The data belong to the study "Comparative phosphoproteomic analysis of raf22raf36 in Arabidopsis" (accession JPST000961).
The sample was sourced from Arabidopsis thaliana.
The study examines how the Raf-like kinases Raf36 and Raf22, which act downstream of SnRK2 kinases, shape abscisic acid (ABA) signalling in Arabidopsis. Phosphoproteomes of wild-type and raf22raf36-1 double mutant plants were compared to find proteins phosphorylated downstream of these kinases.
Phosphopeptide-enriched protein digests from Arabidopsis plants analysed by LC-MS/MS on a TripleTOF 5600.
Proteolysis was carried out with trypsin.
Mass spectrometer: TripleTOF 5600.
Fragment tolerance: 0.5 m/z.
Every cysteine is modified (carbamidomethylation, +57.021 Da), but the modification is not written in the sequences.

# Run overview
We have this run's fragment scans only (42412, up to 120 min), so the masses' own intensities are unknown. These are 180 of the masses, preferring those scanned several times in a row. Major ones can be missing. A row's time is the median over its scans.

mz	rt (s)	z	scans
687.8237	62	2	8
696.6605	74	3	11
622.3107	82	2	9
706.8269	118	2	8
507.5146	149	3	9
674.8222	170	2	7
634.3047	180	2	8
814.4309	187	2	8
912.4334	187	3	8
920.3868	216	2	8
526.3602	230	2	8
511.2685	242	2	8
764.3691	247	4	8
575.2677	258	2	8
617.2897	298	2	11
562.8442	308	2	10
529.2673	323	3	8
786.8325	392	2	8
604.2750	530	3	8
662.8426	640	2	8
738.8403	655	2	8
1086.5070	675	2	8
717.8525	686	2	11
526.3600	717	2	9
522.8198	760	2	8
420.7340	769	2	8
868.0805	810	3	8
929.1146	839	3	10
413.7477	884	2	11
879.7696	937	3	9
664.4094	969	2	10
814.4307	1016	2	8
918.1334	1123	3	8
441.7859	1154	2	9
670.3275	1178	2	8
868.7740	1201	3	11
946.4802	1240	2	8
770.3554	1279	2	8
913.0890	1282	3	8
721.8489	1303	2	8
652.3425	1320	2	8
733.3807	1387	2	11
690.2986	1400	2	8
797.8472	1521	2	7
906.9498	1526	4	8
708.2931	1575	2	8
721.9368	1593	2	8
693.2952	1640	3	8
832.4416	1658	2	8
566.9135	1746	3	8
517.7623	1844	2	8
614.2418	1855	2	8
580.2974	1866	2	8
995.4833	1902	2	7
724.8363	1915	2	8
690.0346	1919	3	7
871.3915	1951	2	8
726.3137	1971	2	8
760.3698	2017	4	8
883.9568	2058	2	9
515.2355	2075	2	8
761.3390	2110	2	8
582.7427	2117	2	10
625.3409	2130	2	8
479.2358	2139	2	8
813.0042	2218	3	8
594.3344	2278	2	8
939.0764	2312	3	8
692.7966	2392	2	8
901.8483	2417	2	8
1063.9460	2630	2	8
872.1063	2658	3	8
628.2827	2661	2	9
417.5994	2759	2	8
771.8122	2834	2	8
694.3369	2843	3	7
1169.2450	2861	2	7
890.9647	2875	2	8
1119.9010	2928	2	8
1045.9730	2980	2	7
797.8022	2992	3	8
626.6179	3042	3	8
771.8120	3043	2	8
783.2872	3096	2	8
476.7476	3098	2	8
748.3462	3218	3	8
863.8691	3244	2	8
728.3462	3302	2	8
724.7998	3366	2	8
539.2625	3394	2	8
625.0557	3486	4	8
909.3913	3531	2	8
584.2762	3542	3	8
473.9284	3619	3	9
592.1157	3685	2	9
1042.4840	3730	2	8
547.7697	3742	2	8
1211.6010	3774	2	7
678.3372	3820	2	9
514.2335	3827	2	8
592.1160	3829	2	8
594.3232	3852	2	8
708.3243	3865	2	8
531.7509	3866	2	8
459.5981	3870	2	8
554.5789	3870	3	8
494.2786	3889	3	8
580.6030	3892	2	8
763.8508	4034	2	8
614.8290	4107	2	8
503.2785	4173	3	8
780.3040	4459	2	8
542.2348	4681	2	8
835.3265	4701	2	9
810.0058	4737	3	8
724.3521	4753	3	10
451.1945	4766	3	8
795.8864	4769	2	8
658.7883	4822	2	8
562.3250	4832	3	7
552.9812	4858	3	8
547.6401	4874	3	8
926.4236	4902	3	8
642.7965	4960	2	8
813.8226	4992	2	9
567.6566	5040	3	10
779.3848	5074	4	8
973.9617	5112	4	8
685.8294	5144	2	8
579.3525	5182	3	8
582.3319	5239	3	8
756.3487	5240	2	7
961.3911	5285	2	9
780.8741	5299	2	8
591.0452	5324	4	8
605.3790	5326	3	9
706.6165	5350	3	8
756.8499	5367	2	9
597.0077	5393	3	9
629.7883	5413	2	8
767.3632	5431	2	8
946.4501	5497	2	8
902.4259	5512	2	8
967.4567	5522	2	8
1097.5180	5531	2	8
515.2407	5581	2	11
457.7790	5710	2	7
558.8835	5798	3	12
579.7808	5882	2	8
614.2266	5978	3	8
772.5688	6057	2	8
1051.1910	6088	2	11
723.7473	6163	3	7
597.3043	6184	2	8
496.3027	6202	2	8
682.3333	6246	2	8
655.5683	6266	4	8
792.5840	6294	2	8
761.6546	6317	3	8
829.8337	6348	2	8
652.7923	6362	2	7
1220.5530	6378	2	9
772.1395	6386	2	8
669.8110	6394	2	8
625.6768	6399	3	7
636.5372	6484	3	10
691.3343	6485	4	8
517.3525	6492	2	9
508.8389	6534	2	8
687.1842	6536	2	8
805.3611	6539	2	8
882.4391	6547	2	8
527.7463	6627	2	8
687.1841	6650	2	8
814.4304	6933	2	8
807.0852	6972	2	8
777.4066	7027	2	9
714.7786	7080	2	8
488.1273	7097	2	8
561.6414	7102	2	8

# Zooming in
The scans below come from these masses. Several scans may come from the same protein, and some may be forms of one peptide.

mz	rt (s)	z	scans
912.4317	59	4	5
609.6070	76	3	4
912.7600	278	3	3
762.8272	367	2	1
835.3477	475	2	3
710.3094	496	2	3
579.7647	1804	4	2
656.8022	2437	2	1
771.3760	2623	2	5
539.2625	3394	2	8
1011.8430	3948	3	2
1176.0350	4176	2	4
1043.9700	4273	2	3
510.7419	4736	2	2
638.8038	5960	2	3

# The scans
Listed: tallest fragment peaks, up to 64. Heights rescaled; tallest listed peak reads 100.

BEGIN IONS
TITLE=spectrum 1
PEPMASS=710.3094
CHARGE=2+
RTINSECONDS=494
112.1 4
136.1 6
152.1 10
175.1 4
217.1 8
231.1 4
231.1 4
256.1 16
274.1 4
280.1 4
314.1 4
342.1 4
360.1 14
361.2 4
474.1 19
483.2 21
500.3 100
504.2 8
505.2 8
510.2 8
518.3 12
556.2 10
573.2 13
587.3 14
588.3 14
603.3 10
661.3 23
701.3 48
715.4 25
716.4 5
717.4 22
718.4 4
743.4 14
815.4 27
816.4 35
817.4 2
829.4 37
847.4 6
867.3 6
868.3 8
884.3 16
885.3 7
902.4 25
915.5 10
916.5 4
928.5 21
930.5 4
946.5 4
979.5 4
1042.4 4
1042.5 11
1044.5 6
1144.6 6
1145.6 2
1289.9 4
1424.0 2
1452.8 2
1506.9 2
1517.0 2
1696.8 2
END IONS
Candidates, best first:
1. RFGLVY(+79.97)VDY(+79.97)K 15%
2. RFGIVY(+79.97)VDY(+79.97)K 15%
I/L variants: identical fragment masses.
Source protein: Beta-glucosidase 42 (BGLU42, Q9FIW4) (or a close relative), if the peptide is right
Ion assignments, taking the likeliest candidate: 474.1 -> b4, 556.2 -> b5-NH3, 573.2 -> b5, 587.3 -> y4-NH3, 701.3 -> precursor-H2O^2, 816.4 -> b6, 817.4 -> b6 M+1, 847.4 -> y5, 915.5 -> b7, 916.5 -> b7 M+1, 946.5 -> y6, 1042.4 -> y7-NH3

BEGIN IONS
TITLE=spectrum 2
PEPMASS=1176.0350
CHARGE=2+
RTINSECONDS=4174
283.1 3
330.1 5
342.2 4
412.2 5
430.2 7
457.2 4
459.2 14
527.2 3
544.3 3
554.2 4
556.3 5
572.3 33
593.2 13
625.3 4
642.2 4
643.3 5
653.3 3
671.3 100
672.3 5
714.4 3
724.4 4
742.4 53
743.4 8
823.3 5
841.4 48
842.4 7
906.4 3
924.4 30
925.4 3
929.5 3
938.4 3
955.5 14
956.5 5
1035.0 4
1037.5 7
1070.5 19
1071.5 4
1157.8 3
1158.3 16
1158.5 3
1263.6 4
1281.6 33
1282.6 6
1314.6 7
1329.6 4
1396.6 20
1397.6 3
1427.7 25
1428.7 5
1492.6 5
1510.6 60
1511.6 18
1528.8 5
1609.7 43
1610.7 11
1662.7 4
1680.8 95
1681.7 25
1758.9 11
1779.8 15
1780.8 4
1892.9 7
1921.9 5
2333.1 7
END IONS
Candidates, best first:
1. VDNQDLGVDSDRELYYM(+15.99)FR 90%
Source protein: Similarity to unknown protein (At5g37650, Q9FHQ5)
Ion assignments: 457.2 -> b4, 544.3 -> a5, 554.2 -> b5-H2O, 572.3 -> b5, 714.4 -> a7, 724.4 -> b7-H2O, 742.4 -> b7, 743.4 -> b7 M+1, 823.3 -> b8-H2O, 841.4 -> b8, 842.4 -> b8 M+1, 938.4 -> b9-H2O, 956.5 -> b9, 1037.5 -> y7, 1158.3 -> b11, 1314.6 -> b12, 1492.6 -> y11-H2O, 1510.6 -> y11, 1511.6 -> y11 M+1, 1528.8 -> a14, 1609.7 -> y12, 1610.7 -> y12 M+1, 1779.8 -> y14, 1780.8 -> y14 M+1

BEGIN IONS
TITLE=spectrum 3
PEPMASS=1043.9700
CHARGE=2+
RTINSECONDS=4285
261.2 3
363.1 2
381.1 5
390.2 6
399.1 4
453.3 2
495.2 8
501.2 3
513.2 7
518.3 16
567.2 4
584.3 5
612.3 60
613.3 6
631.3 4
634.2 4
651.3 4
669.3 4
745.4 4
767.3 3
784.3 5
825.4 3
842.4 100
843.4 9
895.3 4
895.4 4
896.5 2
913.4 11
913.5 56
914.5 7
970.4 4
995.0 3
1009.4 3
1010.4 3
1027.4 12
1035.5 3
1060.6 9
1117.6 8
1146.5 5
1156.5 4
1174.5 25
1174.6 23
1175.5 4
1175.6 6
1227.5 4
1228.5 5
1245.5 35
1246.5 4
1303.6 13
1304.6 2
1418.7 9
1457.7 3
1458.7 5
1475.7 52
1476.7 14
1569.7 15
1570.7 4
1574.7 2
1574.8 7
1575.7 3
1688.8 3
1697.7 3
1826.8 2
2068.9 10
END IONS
Candidates, best first:
1. ARREVTAEM(+15.99)SEDFSEGEK 85%
Source protein: Probable sucrose-phosphate synthase 2 (SPS2, Q9FY54)
Ion assignments: 495.2 -> b4-H2O, 513.2 -> b4, 584.3 -> a5, 612.3 -> b5, 613.3 -> b5 M+1, 767.3 -> b7-NH3, 784.3 -> b7, 895.4 -> b8-H2O, 913.5 -> b8, 914.5 -> b8 M+1, 1009.4 -> y9-H2O, 1027.4 -> y9, 1060.6 -> b9, 1156.5 -> y10-H2O, 1174.5 -> y10, 1303.6 -> y11, 1304.6 -> y11 M+1, 1457.7 -> y13-H2O, 1458.7 -> y13-NH3, 1475.7 -> y13, 1476.7 -> y13 M+1, 1574.8 -> y14, 1575.7 -> y14 M+1

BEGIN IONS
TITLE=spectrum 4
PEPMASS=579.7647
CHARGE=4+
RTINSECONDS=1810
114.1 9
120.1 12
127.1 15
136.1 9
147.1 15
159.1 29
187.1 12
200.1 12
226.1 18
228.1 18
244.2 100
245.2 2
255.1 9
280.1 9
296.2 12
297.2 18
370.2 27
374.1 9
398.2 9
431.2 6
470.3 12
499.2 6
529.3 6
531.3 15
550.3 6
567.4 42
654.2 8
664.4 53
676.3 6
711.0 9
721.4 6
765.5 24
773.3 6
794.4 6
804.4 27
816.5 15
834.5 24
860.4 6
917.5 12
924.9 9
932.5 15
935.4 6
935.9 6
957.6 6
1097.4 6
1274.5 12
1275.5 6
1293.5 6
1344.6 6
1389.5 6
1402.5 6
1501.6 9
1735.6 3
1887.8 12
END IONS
Candidates, best first:
1. Y(+79.97)S(+79.97)WSKKTNVILADEM(+15.99)GLGK 45%
2. Y(+79.97)SWSKKT(+79.97)NVILADEM(+15.99)GLGK 15%
3. YS(+79.97)WS(+79.97)KKTNVILADEM(+15.99)GLGK 15%
4. Y(+79.97)SWS(+79.97)KKTNVILADEM(+15.99)GLGK 10%
The site of the modification is ambiguous.
Source protein: CHD3-type chromatin-remodeling factor CHR7 (CHR7, F4JTF6), if the peptide is right
Ion assignments, taking the likeliest candidate: 147.1 -> y1, 159.1 -> immonium W, 187.1 -> y2-NH3, 374.1 -> y4, 499.2 -> b3-H3PO4, 529.3 -> b8-H3PO4^2, 765.5 -> y7, 794.4 -> b5-H2O, 860.4 -> y16^2, 932.5 -> y9-NH3

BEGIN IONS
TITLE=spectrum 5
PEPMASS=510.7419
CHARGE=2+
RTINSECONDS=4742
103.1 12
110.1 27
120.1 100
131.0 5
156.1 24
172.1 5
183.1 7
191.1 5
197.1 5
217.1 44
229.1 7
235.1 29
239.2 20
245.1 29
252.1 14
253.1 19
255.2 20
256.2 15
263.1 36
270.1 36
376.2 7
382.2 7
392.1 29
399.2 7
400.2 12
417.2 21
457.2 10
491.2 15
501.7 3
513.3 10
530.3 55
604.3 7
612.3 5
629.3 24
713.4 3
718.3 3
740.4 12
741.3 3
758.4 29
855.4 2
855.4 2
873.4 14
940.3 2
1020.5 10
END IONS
Candidates, best first:
1. M(+15.99)DEVIQNR 55%
2. M(+15.99)DVEIQNR 20%
These differ by one swap of neighbours.
Ion assignments, taking the likeliest candidate: 120.1 -> a1, 235.1 -> a2, 245.1 -> b2-H2O, 263.1 -> b2, 392.1 -> b3, 399.2 -> y3-H2O, 400.2 -> y3-NH3, 417.2 -> y3, 491.2 -> b4, 501.7 -> precursor-H2O^2, 513.3 -> y4-NH3, 530.3 -> y4, 604.3 -> b5, 612.3 -> y5-NH3, 629.3 -> y5, 740.4 -> y6-H2O, 758.4 -> y6, 855.4 -> y7-H2O, 873.4 -> y7

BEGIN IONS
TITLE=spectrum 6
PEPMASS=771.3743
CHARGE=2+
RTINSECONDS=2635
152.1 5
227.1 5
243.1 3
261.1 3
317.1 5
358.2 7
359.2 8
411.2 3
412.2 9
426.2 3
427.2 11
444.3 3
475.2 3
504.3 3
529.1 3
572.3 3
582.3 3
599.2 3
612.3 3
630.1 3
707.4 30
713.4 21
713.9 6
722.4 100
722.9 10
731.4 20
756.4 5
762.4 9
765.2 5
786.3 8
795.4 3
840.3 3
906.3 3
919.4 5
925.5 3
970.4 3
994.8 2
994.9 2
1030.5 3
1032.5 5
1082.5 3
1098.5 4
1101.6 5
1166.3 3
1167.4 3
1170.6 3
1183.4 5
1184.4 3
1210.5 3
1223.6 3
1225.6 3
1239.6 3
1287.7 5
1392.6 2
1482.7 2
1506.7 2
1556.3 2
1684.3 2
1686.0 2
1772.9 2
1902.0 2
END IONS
Candidates, best first:
1. EY(+79.97)AQITALPRGSR 65%
2. RVS(+79.97)SFEALQPATR 15%
Another sequence also explains some of the peaks.
Source protein: DUF1216 domain-containing protein (MYH19.6, A0A1P8BDW4), if the peptide is right
Ion assignments, taking the likeliest candidate: 426.2 -> b3-H2O, 427.2 -> b3-NH3, 444.3 -> b3, 475.2 -> y4, 572.3 -> y5, 756.4 -> y7, 762.4 -> precursor-H2O^2, 786.3 -> b6, 1098.5 -> y10, 1223.6 -> b10

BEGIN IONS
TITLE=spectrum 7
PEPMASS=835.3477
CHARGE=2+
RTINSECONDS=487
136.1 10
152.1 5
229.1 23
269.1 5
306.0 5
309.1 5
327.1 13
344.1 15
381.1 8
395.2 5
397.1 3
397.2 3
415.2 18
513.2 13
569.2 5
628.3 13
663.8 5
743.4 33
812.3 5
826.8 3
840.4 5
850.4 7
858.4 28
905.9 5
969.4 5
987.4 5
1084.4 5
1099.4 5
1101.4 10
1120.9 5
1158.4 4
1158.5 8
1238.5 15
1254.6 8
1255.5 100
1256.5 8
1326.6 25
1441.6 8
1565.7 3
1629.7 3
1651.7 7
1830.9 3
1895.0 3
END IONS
Candidates, best first:
1. NNDAPGNENGFSGGYR via the M+1 peak 85%
Source protein: RGG repeats nuclear RNA binding protein C (RGGC, Q9LVT8)
Ion assignments: 136.1 -> immonium Y, 229.1 -> b2, 327.1 -> b3-NH3, 344.1 -> b3, 395.2 -> y3, 397.1 -> b4-H2O, 415.2 -> b4, 569.2 -> b6, 628.3 -> y12^2, 663.8 -> y13^2, 743.4 -> y7, 812.3 -> b8, 840.4 -> y8-NH3, 969.4 -> y9-NH3, 1254.6 -> y12

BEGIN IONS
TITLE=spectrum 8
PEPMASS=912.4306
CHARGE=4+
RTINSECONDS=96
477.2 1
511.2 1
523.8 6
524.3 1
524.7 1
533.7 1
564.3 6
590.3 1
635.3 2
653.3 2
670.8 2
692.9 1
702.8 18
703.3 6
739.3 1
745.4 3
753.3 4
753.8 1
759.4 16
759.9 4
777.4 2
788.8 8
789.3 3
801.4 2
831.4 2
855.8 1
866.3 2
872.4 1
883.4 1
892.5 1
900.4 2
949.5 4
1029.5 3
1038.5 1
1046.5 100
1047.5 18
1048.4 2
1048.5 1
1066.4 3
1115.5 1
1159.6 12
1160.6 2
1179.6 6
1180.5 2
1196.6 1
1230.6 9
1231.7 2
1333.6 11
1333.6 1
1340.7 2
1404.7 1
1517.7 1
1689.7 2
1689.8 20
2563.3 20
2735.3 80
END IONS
Candidates, best first:
1. SDLSDFNLGAHIT(+79.97)LPPRIITDYVGS(+79.97)PATDPM(+15.99)R via the M+1 peak 25%
2. S(+79.97)DLSDFNLGAHITLPPRIITDYVGS(+79.97)PATDPM(+15.99)R via the M+1 peak 15%
3. SDLSDFNLGAHIT(+79.97)LPPRIITDY(+79.97)VGSPATDPM(+15.99)R via the M+1 peak 10%
4. SDLS(+79.97)DFNLGAHITLPPRIITDYVGS(+79.97)PATDPM(+15.99)R via the M+1 peak 10%
The site of the modification is ambiguous.
Source protein: Autophagy-related protein 13a (ATG13A, Q9SCK0), if the peptide is right
Ion assignments, taking the likeliest candidate: 635.3 -> y5, 702.8 -> y12^2, 753.3 -> y13^2, 866.3 -> y15^2, 872.4 -> y8-H3PO4, 892.5 -> b8, 949.5 -> b9

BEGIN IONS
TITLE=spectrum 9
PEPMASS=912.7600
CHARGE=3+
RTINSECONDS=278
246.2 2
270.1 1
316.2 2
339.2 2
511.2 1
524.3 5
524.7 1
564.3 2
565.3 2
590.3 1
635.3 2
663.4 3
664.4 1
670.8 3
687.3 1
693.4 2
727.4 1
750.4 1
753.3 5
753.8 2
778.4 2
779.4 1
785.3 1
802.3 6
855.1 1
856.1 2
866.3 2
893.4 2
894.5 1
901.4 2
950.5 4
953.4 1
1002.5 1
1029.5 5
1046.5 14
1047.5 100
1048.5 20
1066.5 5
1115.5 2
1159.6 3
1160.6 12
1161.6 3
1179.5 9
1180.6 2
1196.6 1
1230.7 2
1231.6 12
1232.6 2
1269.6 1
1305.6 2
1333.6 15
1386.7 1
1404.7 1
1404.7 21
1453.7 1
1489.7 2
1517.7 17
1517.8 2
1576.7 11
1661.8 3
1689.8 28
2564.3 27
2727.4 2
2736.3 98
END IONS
Candidates, best first:
1. M(+15.99)YSLIS(+79.97)AADADVANGNVTDALLCKK 55%
2. M(+15.99)YS(+79.97)LISAADADVANGNVTDALLCKK 15%
3. M(+15.99)YSLISAADADVANGNVT(+79.97)DALLCKK 15%
The site of the modification is ambiguous.
Source protein: hypothetical protein (AT9943_LOCUS22630, A0A7G2FLH1)
Ion assignments, taking the likeliest candidate: 524.3 -> y9^2, 693.4 -> b6-H3PO4, 950.5 -> b9-H3PO4, 1047.5 -> y9, 1231.6 -> b23^2, 1305.6 -> a12, 1333.6 -> b12, 1404.7 -> b13, 1661.8 -> a16, 1689.8 -> b16

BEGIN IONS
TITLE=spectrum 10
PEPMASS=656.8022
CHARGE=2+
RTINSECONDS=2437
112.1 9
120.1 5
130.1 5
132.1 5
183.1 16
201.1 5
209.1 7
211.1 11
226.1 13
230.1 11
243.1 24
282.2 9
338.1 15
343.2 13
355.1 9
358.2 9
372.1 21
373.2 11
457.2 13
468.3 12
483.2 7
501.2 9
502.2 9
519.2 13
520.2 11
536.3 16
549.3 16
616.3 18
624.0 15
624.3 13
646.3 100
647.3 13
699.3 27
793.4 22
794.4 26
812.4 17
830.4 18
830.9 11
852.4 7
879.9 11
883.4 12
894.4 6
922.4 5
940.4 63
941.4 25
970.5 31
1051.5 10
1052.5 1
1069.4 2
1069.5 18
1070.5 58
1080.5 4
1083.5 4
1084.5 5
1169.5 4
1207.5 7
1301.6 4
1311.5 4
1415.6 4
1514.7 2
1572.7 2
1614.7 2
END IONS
Candidates, best first:
1. NQEFFPGTTDR via the M+1 peak 90%
Source protein: Protein BTR1 (BTR1, Q9LZ82)
Ion assignments: 120.1 -> immonium F, 226.1 -> b2-NH3, 243.1 -> b2, 355.1 -> b3-NH3, 372.1 -> b3, 501.2 -> b4-H2O, 502.2 -> b4-NH3, 519.2 -> b4, 549.3 -> y5, 646.3 -> y6, 793.4 -> y7, 922.4 -> y8-H2O, 940.4 -> y8, 941.4 -> y8 M+1, 1051.5 -> y9-H2O, 1069.5 -> y9

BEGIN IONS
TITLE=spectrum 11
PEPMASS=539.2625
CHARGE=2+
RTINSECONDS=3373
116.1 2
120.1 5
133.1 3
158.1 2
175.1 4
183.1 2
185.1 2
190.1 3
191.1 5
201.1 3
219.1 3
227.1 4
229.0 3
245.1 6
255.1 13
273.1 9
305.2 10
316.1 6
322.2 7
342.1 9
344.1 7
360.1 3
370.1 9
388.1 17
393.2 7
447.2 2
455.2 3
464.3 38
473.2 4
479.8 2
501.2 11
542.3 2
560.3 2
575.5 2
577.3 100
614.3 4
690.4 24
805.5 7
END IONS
Candidates, best first:
1. (+42.01)-MVDLLECR 90%
Source protein: Uncharacterized protein (Q570D8)
Ion assignments: 158.1 -> y1-NH3, 175.1 -> y1, 245.1 -> a2, 255.1 -> b2-H2O, 273.1 -> b2, 360.1 -> a3, 370.1 -> b3-H2O, 388.1 -> b3, 447.2 -> y3-NH3, 464.3 -> y3, 501.2 -> b4, 560.3 -> y4-NH3, 577.3 -> y4, 614.3 -> b5, 690.4 -> y5, 805.5 -> y6

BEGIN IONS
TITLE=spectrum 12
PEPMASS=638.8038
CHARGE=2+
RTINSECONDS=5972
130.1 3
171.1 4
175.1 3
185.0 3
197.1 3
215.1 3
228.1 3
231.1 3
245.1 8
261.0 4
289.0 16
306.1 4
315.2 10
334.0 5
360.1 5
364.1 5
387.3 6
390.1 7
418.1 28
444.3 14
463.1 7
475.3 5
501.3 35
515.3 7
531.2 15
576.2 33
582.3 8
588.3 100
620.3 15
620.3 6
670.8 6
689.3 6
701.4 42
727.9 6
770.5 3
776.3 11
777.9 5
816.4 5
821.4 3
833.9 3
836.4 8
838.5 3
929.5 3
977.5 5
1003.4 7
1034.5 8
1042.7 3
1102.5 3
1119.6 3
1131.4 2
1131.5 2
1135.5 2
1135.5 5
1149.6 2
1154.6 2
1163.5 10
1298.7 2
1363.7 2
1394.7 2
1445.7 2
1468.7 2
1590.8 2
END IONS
Candidates, best first:
1. SSY(+79.97)LGISLSNR 45%
2. M(+15.99)CMHTVVLNR 10%
3. SS(+79.97)YLGISLSNR 5%
Source protein: Chaperone protein ClpD, chloroplastic (CLPD, P42762), if the peptide is right
Ion assignments, taking the likeliest candidate: 289.0 -> y2, 390.1 -> a3, 418.1 -> b3, 531.2 -> b4, 576.2 -> y5, 588.3 -> b5, 689.3 -> y6, 701.4 -> b6, 770.5 -> b7-H2O

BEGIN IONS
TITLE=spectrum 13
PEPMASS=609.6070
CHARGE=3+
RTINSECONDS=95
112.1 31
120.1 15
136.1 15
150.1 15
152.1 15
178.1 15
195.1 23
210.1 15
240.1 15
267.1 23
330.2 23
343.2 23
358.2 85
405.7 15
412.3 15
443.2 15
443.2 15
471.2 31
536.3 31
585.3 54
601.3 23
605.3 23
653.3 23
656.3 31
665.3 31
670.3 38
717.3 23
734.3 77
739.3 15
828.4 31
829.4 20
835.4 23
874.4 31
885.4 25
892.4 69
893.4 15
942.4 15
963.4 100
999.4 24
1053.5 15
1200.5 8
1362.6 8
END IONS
Candidates, best first:
1. RGGFS(+79.97)NEGGDGERPRR 98%
Source protein: RGG repeats nuclear RNA binding protein A (RGGA, O23523)
Ion assignments: 120.1 -> immonium F, 136.1 -> b3^2, 210.1 -> b4^2, 443.2 -> b8^2, 585.3 -> b5, 601.3 -> b6-H3PO4, 656.3 -> y12-H3PO4^2, 828.4 -> b7, 829.4 -> b7 M+1, 885.4 -> b8 or y7, 942.4 -> b9, 999.4 -> y9

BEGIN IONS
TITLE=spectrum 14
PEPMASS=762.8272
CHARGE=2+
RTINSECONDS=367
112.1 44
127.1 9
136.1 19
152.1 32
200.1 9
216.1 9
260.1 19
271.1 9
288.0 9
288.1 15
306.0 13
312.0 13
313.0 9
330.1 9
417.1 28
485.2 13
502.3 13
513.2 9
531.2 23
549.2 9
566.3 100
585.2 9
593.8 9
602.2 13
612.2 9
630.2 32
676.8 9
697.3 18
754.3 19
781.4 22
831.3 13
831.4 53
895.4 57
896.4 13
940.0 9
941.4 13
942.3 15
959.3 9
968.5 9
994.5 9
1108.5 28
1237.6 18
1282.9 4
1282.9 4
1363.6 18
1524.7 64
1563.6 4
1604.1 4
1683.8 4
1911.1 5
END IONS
Candidates, best first:
1. (+42.01)-MQDNTSM(+15.99)QNEIR 90%
Source protein: Uncharacterized protein (C24_LOCUS12699, A0A5S9XC80)
Ion assignments: 271.1 -> y2-NH3, 288.1 -> y2, 417.1 -> b3 or y3, 513.2 -> b4-H2O, 531.2 -> b4 or y4, 612.2 -> y10^2, 994.5 -> y8, 1108.5 -> y9, 1237.6 -> b10

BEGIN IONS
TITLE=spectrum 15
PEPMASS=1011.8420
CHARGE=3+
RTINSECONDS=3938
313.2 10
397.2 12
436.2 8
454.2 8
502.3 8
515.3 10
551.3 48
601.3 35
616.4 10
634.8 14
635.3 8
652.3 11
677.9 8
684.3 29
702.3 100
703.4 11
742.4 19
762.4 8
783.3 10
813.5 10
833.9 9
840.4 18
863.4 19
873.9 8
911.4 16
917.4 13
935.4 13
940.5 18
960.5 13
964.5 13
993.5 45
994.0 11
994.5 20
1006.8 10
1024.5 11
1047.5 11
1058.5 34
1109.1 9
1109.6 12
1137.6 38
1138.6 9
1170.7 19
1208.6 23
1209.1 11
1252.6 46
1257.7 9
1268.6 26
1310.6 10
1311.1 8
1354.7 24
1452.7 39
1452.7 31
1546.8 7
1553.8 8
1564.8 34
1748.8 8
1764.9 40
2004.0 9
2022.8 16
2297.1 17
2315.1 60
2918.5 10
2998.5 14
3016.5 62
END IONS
Candidates, best first:
1. EAAESTLVAYKSAQDIALADLAPT(+79.97)HPIR via the M+2 peak 85%
Source protein: 14-3-3-like protein GF14 nu (GRF7, Q96300) (or a close relative)
Ion assignments: 436.2 -> y7^2, 677.9 -> y12^2, 684.3 -> b7-H2O, 702.3 -> b7, 935.4 -> y17^2, 1024.5 -> b20^2, 1170.7 -> y10, 1354.7 -> y12, 1546.8 -> b15-H2O, 1564.8 -> b15, 1748.8 -> b17, 1764.9 -> y16-NH3

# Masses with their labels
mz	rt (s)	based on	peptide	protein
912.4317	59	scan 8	SDLSDFNLGAHIT(+79.97)LPPRIITDYVGS(+79.97)PATDPM(+15.99)R via the M+1 peak (only a guess)	ATG13A, if the peptide is right
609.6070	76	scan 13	RGGFS(+79.97)NEGGDGERPRR	RGGA
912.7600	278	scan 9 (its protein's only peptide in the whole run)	M(+15.99)YSLIS(+79.97)AADADVANGNVTDALLCKK (site uncertain)	hypothetical protein (A0A7G2FLH1) (rests on one peptide)
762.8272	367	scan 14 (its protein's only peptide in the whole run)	(+42.01)-MQDNTSM(+15.99)QNEIR	Uncharacterized protein (A0A5S9XC80) (rests on one peptide)
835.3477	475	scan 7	NNDAPGNENGFSGGYR via the M+1 peak	RGGC
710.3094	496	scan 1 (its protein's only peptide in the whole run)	RFGLVY(+79.97)VDY(+79.97)K (only a guess)	BGLU42 (or a close relative), if the peptide is right (rests on one peptide)
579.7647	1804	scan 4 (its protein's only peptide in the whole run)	Y(+79.97)S(+79.97)WSKKTNVILADEM(+15.99)GLGK (only a guess)	CHR7, if the peptide is right (rests on one peptide)
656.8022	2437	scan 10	NQEFFPGTTDR via the M+1 peak	BTR1
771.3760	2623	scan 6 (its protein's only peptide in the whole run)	EY(+79.97)AQITALPRGSR (uncertain)	MYH19.6, if the peptide is right (rests on one peptide)
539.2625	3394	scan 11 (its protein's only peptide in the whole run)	(+42.01)-MVDLLECR	Uncharacterized protein (Q570D8) (rests on one peptide)
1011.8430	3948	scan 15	EAAESTLVAYKSAQDIALADLAPT(+79.97)HPIR via the M+2 peak	GRF7 (or a close relative)
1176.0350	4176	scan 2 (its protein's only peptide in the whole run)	VDNQDLGVDSDRELYYM(+15.99)FR	Similarity to unknown protein (Q9FHQ5) (rests on one peptide)
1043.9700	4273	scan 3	ARREVTAEM(+15.99)SEDFSEGEK	SPS2
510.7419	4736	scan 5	M(+15.99)DEVIQNR (uncertain)	-
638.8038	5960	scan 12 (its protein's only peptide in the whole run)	SSY(+79.97)LGISLSNR (only a guess)	CLPD, if the peptide is right (rests on one peptide)